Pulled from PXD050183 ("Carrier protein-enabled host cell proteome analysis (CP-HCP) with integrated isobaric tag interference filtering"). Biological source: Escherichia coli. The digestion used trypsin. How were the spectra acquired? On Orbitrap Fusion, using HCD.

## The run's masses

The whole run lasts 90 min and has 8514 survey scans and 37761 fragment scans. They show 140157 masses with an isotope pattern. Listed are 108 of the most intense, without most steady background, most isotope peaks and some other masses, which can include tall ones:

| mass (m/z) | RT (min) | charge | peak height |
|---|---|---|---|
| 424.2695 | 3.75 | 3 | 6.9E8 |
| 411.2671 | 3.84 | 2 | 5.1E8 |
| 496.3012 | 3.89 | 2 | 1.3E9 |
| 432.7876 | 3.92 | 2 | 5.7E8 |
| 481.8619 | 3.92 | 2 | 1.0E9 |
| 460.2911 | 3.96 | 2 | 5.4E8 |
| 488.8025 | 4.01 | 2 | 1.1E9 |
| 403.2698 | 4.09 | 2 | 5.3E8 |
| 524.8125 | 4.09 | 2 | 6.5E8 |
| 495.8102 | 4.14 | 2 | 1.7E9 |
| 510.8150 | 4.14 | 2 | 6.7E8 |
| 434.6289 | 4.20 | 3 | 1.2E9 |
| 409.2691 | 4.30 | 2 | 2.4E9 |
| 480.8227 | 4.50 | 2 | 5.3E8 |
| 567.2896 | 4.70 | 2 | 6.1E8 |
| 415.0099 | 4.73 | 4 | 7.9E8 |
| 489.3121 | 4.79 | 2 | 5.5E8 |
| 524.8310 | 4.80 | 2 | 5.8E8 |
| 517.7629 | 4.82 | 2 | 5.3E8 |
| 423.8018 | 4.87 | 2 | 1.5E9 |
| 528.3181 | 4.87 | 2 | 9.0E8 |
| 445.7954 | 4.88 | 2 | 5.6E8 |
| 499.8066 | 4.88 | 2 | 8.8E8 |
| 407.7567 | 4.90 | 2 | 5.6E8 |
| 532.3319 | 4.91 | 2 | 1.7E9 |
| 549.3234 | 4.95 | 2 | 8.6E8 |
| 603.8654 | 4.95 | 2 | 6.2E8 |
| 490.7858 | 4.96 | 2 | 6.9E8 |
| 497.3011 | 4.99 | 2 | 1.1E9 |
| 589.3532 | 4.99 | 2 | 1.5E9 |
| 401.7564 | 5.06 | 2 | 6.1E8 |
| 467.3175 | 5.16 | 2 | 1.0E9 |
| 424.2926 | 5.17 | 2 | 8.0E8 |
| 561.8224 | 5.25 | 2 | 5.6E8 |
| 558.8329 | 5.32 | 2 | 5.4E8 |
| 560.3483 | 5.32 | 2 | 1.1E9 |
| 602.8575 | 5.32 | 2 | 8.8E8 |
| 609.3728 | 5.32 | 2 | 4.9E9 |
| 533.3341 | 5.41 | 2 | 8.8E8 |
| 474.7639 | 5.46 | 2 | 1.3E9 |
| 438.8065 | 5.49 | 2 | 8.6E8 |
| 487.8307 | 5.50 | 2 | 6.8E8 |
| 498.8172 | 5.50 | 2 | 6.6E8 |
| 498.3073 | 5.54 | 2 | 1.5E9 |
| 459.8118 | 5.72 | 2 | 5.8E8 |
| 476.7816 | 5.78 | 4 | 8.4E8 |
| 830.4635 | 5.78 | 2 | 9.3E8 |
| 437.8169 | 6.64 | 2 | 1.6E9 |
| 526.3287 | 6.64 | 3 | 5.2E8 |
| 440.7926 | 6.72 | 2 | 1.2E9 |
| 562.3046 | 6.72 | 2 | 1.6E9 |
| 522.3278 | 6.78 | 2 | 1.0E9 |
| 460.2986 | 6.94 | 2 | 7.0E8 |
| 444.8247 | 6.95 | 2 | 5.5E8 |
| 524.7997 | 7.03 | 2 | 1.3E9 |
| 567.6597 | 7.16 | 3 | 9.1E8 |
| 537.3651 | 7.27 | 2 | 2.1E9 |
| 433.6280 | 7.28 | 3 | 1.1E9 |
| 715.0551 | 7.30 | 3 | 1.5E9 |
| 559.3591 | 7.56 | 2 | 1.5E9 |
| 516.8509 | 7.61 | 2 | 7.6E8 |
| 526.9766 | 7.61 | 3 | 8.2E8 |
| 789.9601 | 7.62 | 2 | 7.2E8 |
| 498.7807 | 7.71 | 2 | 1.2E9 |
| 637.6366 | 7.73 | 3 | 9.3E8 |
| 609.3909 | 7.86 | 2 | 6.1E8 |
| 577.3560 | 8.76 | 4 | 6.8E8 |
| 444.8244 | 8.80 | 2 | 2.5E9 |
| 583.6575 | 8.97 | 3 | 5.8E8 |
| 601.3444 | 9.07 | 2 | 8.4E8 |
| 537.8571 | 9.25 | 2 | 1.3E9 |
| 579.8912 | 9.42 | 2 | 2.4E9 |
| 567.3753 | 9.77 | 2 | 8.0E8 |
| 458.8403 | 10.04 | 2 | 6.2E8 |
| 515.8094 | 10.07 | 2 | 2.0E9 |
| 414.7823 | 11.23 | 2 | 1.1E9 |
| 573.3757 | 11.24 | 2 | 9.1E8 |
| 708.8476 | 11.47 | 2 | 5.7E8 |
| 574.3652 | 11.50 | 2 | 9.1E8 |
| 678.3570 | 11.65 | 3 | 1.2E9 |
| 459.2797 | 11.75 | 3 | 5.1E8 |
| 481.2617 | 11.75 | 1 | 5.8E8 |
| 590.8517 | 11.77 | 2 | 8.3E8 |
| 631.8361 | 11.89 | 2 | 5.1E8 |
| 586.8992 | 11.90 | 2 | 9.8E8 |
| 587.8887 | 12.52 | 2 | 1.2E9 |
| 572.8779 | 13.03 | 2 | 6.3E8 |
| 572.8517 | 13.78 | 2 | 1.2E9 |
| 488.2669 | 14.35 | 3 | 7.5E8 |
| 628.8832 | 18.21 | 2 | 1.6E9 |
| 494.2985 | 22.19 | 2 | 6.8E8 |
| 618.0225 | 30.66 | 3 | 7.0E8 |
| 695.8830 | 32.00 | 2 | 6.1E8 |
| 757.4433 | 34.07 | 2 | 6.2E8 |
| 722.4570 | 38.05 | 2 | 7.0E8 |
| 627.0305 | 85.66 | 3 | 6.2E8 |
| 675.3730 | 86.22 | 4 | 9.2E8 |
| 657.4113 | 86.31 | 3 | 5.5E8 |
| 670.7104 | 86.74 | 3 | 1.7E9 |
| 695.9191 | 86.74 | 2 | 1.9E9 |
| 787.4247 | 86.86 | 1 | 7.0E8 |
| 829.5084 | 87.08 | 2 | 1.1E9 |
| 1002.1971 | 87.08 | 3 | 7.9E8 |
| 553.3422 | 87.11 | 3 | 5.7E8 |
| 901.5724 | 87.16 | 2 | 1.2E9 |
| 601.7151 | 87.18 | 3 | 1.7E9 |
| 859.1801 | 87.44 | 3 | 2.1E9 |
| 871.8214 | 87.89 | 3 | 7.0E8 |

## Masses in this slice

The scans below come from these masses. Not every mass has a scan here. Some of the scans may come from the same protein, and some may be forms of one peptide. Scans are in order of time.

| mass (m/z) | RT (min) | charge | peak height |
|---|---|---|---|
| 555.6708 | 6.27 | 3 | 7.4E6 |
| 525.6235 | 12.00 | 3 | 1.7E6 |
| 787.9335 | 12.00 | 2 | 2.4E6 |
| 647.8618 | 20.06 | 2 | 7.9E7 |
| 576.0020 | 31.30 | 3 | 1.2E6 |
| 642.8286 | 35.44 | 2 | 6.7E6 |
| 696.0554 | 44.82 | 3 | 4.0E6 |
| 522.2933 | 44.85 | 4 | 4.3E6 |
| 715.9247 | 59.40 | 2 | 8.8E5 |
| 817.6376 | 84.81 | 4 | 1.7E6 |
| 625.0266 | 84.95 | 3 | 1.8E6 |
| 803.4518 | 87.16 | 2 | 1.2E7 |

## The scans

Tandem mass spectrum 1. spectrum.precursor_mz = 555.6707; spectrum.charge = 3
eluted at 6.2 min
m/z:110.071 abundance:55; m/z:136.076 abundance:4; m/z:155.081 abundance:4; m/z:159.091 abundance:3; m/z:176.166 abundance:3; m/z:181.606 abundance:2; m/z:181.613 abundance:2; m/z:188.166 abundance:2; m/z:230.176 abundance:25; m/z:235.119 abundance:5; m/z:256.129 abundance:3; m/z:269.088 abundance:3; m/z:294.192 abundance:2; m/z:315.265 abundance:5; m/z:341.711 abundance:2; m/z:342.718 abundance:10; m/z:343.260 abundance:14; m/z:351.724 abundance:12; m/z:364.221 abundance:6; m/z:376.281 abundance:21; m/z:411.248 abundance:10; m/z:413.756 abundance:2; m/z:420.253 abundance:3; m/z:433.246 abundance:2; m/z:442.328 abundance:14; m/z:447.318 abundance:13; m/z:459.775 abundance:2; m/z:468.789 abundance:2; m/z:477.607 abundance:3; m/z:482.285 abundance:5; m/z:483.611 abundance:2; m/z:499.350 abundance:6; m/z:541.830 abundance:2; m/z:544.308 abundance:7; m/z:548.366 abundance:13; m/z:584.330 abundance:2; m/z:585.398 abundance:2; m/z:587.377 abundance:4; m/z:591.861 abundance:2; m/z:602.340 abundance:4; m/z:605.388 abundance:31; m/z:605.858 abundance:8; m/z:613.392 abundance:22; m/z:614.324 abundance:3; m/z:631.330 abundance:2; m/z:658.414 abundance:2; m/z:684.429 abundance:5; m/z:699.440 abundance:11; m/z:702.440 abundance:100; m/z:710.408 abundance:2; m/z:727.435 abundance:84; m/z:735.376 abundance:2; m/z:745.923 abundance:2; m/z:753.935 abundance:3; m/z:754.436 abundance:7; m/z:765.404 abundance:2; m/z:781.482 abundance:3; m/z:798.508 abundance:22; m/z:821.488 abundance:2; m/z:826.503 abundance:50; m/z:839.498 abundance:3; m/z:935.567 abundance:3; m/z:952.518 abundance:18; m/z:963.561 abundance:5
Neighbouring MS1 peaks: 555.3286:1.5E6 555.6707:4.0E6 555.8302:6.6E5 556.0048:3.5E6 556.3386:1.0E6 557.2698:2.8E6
What each peak is:
y1 +K[TMT6plex] 376.281
y2 +A 447.318
y3 +T 548.366
y4 +G 605.388
y5 +P 702.440
y5^2+ 351.724
y6 +H 839.498
y6^2+ 420.253
b1 +[TMT6plex]-I 343.260
b2 +V 442.328
b3 +G 499.350
b4 +N 613.392
b5 +N 727.435
b6 +V 826.503
b7 +H 963.561
b7^2+ 482.285
y4-H2O 587.377
y4-H2O^2+ 294.192
y5-H2O 684.429
y5-H2O^2+ 342.718
y6-H2O 821.488
y6-H2O^2+ 411.248
b5-NH3 710.408
a1 315.265
a4 585.398
a5 699.440
a6 798.508
a7 935.567
int PG 155.081
int HP 235.119
int PGT 256.129
immonium H 110.071
Sequences that fit:
#1 [TMT6plex]-IVGNNVHPGTAK[TMT6plex] (0.99)

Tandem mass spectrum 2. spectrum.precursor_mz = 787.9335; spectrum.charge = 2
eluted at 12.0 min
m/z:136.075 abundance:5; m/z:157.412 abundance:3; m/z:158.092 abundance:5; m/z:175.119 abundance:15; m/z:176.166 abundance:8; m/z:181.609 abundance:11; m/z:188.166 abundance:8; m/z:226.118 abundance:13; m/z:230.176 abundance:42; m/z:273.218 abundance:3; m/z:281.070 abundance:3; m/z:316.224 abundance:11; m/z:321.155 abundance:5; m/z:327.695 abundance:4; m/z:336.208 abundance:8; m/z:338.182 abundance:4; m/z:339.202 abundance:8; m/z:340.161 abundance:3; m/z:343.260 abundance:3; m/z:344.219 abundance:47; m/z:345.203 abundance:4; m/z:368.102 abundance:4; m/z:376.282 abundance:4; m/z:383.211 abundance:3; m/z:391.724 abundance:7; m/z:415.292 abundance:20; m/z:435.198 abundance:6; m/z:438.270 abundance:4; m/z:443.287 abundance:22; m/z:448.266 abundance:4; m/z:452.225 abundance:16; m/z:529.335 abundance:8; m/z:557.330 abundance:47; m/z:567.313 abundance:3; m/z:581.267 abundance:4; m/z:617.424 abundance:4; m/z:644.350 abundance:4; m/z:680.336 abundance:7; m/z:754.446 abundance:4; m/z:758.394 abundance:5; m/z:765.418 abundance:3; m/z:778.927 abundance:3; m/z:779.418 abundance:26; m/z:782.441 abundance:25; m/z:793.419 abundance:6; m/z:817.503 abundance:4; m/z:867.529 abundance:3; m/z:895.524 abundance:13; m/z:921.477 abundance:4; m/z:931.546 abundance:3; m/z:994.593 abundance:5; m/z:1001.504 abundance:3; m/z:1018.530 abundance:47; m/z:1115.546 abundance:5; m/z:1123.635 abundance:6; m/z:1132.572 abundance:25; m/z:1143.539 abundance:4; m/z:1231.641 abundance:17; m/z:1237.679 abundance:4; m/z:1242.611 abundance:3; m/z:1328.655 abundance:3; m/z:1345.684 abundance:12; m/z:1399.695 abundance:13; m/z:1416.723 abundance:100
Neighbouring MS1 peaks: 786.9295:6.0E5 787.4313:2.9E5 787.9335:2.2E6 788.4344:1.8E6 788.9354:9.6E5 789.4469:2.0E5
What each peak is:
y1 +R 175.119
y2 +Y 338.182
y3 +N 452.225
y4 +E 581.267
y5 +V 680.336
y6 +I 793.419
y7 +Q 921.477
y8 +P 1018.530
y9 +N 1132.572
y10 +V 1231.641
b5 782.441
b6 +I 895.524
b7 +V 994.593
b8 +E 1123.635
b9 +N 1237.679
y1-NH3 158.092
y2-NH3 321.155
y3-NH3 435.198
y8-NH3 1001.504
y9-NH3 1115.546
a6 867.529
parent-H2O^2+ 778.927
parent-NH3^2+ 779.418
int PQ 226.118
int PQI 339.202
int NPQ 340.161
int PQIV 438.270
int PQIVE 567.313
immonium Y 136.075
Sequences that fit:
#1 [TMT6plex]-NVNPQIVENYR (0.99)

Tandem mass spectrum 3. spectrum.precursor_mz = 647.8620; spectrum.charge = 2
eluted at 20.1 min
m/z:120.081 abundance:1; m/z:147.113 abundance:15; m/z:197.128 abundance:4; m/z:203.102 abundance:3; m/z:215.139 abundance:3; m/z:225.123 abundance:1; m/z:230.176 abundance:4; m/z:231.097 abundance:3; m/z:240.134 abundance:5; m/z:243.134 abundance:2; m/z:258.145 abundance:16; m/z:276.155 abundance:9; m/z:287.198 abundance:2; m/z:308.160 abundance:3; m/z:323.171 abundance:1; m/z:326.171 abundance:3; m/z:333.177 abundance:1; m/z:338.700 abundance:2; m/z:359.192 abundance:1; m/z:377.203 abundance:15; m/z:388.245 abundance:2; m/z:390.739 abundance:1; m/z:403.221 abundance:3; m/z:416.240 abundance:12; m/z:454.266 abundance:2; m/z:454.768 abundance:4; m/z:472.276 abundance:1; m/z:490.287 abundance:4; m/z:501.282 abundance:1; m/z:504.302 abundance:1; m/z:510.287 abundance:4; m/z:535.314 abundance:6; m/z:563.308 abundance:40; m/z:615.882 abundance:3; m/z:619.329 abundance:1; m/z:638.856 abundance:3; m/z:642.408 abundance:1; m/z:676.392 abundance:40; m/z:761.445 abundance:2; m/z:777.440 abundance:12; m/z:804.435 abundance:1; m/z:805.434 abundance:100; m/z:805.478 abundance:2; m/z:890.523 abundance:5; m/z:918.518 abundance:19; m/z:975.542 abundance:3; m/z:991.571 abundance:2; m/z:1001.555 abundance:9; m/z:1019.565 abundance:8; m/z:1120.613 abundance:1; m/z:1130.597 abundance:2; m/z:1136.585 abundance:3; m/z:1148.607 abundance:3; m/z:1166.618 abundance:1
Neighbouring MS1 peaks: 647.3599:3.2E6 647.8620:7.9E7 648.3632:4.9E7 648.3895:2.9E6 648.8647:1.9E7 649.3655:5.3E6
What each peak is: none
Sequences that fit: unassigned

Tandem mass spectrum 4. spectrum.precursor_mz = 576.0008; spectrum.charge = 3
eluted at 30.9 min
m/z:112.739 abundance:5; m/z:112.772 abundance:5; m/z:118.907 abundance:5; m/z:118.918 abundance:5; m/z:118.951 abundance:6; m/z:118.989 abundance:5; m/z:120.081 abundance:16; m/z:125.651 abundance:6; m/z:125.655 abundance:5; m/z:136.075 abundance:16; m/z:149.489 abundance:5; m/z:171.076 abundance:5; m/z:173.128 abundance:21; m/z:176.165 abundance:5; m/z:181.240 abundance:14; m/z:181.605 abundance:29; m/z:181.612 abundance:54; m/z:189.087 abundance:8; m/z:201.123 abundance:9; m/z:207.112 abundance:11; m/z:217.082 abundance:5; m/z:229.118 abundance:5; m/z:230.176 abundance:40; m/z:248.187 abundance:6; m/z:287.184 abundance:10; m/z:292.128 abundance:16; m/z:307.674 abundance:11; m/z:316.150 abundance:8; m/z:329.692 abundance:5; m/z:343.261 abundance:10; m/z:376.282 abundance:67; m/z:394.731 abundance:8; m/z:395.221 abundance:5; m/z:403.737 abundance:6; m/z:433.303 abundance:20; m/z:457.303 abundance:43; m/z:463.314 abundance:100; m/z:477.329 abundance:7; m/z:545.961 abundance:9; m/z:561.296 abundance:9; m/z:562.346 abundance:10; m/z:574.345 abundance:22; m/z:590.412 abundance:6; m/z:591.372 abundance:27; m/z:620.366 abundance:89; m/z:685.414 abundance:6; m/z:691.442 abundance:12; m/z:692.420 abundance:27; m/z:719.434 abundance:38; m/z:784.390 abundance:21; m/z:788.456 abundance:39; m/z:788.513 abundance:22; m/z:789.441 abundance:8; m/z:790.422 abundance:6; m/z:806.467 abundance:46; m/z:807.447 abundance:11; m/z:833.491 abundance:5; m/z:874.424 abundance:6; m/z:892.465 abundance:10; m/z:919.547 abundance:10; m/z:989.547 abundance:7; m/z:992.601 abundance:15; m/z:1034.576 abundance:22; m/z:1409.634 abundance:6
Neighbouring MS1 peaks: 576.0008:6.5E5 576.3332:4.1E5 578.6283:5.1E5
What each peak is:
y1 +K[TMT6plex] 376.282
y2 +S 463.314
y3 +Q 591.372
y4 +T 692.420
y5 +D 807.447
b1 +[TMT6plex]-L 343.261
b2 +N 457.303
b3 +Y 620.366
b4 +V 719.434
b5 +S 806.467
b6 +L 919.547
b7 +D 1034.576
y3-NH3 574.345
y3-H2O^2+ 287.184
y5-NH3 790.422
y5-H2O^2+ 395.221
y7-H2O 989.547
b5-H2O 788.456
b5-NH3 789.441
a4 691.442
int SL-CO 173.128
int DT-CO 189.087
int SL 201.123
int DT 217.082
int LD 229.118
immonium Y 136.075
Sequences that fit:
#1 [TMT6plex]-LNYVSLDTQSK[TMT6plex] (0.99)

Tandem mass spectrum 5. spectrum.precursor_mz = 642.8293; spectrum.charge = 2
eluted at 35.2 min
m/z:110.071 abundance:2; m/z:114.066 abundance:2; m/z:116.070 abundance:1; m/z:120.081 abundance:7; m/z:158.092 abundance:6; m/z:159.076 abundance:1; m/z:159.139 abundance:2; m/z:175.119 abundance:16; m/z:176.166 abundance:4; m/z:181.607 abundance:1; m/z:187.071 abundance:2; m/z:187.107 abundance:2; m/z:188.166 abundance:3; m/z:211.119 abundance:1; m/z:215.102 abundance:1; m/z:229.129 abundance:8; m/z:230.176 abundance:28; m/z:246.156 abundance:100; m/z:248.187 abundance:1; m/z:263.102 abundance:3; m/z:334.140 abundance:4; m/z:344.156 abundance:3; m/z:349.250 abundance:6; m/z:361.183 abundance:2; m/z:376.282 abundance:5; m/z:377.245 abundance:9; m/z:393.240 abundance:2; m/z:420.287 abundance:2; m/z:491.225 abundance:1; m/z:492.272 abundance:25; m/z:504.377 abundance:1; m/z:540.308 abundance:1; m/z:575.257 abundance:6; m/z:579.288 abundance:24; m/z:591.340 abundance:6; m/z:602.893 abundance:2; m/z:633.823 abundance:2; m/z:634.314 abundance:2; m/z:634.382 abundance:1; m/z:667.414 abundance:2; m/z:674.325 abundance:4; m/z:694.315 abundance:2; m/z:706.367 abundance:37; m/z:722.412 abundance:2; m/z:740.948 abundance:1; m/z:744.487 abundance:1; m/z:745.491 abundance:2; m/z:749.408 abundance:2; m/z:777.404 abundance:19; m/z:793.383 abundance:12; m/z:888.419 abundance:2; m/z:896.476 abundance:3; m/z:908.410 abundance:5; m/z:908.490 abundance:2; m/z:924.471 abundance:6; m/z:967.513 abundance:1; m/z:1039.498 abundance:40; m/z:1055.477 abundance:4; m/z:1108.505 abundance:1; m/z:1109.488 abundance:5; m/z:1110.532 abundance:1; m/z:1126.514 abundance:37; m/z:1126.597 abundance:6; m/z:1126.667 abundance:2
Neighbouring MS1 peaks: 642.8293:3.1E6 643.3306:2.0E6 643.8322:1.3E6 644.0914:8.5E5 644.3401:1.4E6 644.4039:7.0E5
What each peak is:
y1 +R 175.119
y2 +A 246.156
y3 +D 361.183
y5 +AF 579.288
y6 +D 694.315
y7 +V 793.383
y8 +D 908.410
b1 +[TMT6plex]-F 377.245
b2 +D 492.272
b3 +V 591.340
b4 +D 706.367
b5 +A 777.404
b6 +F 924.471
b7 +D 1039.498
b8 +A 1110.532
y1-NH3 158.092
y2-NH3 229.129
y3-NH3 344.156
y4-NH3 491.225
a1 349.250
a5 749.408
a6 896.476
parent-H2O^2+ 633.823
parent-NH3^2+ 634.314
int DA-CO 159.076
int DA 187.071
int DV-CO 187.107
int DV 215.102
int FD 263.102
int DAF 334.140
immonium F 120.081
Sequences that fit:
#1 [TMT6plex]-FDVDAFDAR (0.99)

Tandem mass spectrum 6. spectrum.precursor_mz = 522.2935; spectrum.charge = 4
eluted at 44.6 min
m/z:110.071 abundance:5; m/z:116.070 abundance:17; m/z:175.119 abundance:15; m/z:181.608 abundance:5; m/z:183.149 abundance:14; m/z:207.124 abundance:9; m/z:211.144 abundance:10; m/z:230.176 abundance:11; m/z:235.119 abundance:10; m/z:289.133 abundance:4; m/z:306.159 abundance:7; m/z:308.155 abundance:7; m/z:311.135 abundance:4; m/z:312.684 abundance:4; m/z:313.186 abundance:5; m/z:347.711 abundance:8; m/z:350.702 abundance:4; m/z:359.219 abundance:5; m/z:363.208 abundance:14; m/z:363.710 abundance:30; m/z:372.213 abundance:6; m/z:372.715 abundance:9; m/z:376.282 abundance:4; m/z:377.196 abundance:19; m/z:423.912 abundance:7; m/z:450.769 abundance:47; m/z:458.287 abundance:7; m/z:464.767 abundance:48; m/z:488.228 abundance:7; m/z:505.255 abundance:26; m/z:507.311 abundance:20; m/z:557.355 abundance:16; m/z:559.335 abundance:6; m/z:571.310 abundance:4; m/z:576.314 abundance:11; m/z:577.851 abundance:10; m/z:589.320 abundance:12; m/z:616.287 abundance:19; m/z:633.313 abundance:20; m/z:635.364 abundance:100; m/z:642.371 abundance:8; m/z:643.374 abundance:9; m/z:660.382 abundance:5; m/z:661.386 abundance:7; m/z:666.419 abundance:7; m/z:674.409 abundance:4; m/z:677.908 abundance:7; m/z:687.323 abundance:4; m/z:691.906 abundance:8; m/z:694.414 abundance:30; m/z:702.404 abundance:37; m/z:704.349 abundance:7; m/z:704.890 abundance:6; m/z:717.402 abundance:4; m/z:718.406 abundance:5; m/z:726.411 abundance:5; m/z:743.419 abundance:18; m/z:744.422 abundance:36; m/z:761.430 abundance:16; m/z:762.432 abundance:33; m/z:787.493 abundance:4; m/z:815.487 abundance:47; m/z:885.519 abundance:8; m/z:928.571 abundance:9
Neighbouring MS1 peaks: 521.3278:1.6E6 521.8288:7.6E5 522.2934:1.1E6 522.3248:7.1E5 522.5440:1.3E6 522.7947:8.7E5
What each peak is:
y1 +R 175.119
y2 +M 306.159
y3 +A 377.196
y4 +Q 505.255
y5 +Q 633.313
y6 +A 704.349
b3 +[TMT6plex]-VVE 557.355
b4 +H 694.414
b4^2+ 347.711
b6^2+ +PH 464.767
b8^2+ +IL 577.851
b9^2+ +D 635.364
b9^3+ 423.912
b10^2+ +I 691.906
y2-NH3 289.133
y4-NH3 488.228
y5-NH3 616.287
y6-NH3 687.323
y10-NH3^2+ 571.310
b11-H2O^2+ 718.406
a4 666.419
int HP-CO 207.124
int HP 235.119
int IAQ 313.186
int PHILD 576.314
immonium H 110.071
Sequences that fit:
#1 [TMT6plex]-VVEHPHILDIAQQAMR (0.99)

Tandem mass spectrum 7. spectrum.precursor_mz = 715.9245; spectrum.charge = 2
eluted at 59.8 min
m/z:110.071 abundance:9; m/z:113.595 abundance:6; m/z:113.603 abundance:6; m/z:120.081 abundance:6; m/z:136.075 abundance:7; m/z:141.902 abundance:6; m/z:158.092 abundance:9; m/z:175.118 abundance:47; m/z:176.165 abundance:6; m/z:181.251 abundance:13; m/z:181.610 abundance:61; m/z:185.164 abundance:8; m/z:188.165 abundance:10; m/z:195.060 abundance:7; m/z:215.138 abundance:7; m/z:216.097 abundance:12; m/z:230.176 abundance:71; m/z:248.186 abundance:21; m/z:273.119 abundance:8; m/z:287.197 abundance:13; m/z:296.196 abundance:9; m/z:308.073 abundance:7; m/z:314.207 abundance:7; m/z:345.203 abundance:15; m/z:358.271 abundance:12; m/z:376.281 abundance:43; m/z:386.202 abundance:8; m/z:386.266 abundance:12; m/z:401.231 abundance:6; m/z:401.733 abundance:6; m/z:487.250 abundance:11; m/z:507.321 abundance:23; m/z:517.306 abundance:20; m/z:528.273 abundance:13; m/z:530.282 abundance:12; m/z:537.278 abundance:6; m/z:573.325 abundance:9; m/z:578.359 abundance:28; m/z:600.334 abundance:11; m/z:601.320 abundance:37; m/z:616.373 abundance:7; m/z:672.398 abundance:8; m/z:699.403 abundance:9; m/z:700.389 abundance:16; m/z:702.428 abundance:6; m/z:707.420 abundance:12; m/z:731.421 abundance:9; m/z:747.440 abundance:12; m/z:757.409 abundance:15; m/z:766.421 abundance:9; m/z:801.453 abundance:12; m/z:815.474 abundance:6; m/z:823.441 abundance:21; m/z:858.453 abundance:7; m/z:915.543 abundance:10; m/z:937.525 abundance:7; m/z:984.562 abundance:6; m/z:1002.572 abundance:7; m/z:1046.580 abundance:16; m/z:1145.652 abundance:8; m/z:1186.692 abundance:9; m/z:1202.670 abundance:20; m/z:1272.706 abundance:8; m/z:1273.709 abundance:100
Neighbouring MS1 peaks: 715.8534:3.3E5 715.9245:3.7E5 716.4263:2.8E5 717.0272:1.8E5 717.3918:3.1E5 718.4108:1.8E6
What each peak is:
y1 +R 175.118
y8 815.474
b1 +[TMT6plex]-G 287.197
b2 +V 386.266
b3 +M 517.306
b4 +V 616.373
b6 +NA 801.453
y1-NH3 158.092
b8-NH3 984.562
a2 358.271
parent-NH3^2+ 707.420
Sequences that fit:
#1 [TMT6plex]-GVMVNALSLAAR (0.90)

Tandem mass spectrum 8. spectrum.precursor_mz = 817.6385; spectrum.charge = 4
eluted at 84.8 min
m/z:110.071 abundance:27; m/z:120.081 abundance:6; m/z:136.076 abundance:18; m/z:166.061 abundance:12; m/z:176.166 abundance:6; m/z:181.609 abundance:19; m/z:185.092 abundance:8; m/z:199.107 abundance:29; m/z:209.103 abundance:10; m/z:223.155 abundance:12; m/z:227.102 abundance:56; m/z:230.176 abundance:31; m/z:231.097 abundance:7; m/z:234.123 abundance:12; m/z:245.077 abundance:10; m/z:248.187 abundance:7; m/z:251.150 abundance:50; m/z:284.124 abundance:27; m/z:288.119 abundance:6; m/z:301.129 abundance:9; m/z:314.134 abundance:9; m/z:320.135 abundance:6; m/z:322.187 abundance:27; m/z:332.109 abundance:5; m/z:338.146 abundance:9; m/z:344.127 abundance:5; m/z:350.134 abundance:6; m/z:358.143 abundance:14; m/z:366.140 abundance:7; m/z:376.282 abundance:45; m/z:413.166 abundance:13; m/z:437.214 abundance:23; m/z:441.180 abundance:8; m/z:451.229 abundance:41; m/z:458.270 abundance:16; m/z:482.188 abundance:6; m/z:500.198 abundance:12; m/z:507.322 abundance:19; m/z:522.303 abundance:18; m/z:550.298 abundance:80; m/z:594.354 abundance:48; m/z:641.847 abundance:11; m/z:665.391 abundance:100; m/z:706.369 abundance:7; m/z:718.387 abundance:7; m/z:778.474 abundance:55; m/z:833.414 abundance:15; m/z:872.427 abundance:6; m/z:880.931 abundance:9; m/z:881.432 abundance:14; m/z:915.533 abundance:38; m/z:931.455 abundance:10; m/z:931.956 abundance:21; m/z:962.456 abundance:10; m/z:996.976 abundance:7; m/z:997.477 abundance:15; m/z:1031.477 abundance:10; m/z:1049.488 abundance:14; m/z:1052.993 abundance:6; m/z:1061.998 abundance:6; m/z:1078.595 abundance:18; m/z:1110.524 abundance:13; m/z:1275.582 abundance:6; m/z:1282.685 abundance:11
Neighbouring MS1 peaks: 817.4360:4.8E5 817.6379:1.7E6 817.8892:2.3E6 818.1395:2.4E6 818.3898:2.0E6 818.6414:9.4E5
What each peak is:
y1 +K[TMT6plex] 376.282
y2 +M 507.322
y3 +S 594.354
y4 +A 665.391
y5 +L 778.474
y6 +H 915.533
y6^2+ 458.270
y7 +Y 1078.595
y9 +GF 1282.685
y9^2+ 641.847
y10^2+ +E 706.369
y13^2+ +EGY 880.931
y14^2+ +T 931.455
y15^2+ +M 996.976
b2 +IH 251.150
b3 +A 322.187
b4 +E 451.229
b5 +V 550.298
b7 +PA 718.387
b8 +D 833.414
b9 +E 962.456
b10 +S 1049.488
b12 +PE 1275.582
y13-NH3^2+ 872.427
y16-NH3^2+ 1052.993
b10-H2O 1031.477
a2 223.155
a5 522.303
int SP 185.092
int PE-CO 199.107
int HA 209.103
int PE 227.102
int TE 231.097
int DE 245.077
int PAD 284.124
int TEG 288.119
int YH 301.129
int ESP 314.134
int HAE-H2O 320.135
int DES 332.109
int HAE 338.146
int EGY 350.134
int PEM 358.143
int PADE 413.166
int HAEV 437.214
int PADES 500.198
immonium H 110.071
immonium F 120.081
immonium Y 136.076
y13^2+ isotope 881.432
y14^2+ isotope 931.956
y15^2+ isotope 997.477
Sequences that fit:
#1 IHAEVPADESPEMTEGYEGFYHLASMK[TMT6plex] (0.99)

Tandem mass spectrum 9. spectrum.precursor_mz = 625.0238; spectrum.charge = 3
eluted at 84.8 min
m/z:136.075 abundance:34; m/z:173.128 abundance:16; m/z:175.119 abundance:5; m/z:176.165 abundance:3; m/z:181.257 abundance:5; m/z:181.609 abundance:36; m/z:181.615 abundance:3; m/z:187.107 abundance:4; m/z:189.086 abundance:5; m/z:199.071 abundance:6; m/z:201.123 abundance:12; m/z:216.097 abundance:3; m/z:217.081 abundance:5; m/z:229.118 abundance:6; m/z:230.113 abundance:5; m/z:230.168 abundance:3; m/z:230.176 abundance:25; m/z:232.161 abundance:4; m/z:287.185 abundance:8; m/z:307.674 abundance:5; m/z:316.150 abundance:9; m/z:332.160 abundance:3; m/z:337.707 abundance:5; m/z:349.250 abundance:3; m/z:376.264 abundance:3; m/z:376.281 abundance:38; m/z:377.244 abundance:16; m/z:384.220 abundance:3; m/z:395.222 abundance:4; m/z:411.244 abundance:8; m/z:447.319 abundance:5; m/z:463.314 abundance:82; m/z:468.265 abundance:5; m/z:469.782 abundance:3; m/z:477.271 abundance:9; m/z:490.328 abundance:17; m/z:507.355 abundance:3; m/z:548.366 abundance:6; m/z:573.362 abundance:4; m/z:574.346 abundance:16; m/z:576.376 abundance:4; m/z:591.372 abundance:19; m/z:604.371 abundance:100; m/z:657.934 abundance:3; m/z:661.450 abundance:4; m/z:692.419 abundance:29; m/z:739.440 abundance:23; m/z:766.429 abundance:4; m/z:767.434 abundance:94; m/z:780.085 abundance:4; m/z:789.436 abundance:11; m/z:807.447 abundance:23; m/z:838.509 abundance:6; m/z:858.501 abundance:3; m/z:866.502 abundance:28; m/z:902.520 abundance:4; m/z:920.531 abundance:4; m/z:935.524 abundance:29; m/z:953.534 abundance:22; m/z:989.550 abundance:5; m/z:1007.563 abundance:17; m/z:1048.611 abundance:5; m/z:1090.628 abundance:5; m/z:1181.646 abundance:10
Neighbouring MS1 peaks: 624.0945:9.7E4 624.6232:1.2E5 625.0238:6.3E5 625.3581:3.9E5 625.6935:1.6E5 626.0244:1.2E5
Against scan 4, the neutral mass is about 147.07 Da heavier. Recurring here: scan 4's y1, y2, y3, y4 and y5. Moved by the same mass: that scan's b1 to 490.328 (b2 here), b2 to 604.371 (b3 here), b3 to 767.434 (b4 here), b4 to 866.502 (b5 here), b5 to 953.534 (b6 here).
What each peak is:
y1 +K[TMT6plex] 376.281
y2 +S 463.314
y2^2+ 232.161
y3 +Q 591.372
y4 +T 692.419
y5 +D 807.447
y6 +L 920.531
y7 +S 1007.563
b1 +[TMT6plex]-F 377.244
b2 +L 490.328
b3 +N 604.371
b4 +Y 767.434
b5 +V 866.502
b6 +S 953.534
b8 +LD 1181.646
y3-H2O 573.362
y3-NH3 574.346
y3-H2O^2+ 287.185
y4-H2O^2+ 337.707
y5-H2O 789.436
y5-H2O^2+ 395.222
y6-H2O 902.520
y7-H2O 989.550
b6-H2O 935.524
b7-H2O 1048.611
a1 349.250
a3 576.376
a4 739.440
a5 838.509
int SL-CO 173.128
int VS 187.107
int DT-CO 189.086
int DT-H2O 199.071
int SL 201.123
int QS 216.097
int DT 217.081
int LD 229.118
int SLD 316.150
immonium Y 136.075
Sequences that fit:
#1 [TMT6plex]-FLNYVSLDTQSK[TMT6plex] (0.99)

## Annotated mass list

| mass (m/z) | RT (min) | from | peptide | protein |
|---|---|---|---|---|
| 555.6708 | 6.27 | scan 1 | [TMT6plex]-IVGNNVHPGTAK[TMT6plex] | pepT |
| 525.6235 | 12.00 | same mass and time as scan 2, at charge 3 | [TMT6plex]-NVNPQIVENYR | pepT |
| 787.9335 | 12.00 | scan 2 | [TMT6plex]-NVNPQIVENYR | pepT |
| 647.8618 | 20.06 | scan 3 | unlabelled | - |
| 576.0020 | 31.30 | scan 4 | [TMT6plex]-LNYVSLDTQSK[TMT6plex] | pepT |
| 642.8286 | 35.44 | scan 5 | [TMT6plex]-FDVDAFDAR | pepT |
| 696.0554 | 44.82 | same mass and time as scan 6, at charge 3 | [TMT6plex]-VVEHPHILDIAQQAMR | pepT |
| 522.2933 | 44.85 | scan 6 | [TMT6plex]-VVEHPHILDIAQQAMR | pepT |
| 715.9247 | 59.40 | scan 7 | [TMT6plex]-GVMVNALSLAAR | pepT |
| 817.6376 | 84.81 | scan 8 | IHAEVPADESPEMTEGYEGFYHLASMK[TMT6plex] | pepT |
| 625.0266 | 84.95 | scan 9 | [TMT6plex]-FLNYVSLDTQSK[TMT6plex] | pepT |
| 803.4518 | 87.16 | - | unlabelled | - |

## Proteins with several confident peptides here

- Scans 1, 2, 4, 5, 6, 7, 8 and 9: 8 peptides of Peptidase T (pepT, P65804). These scans cover residues 8-19, 89-99, 182-190, 217-267 and 326-341 of its 408 residues.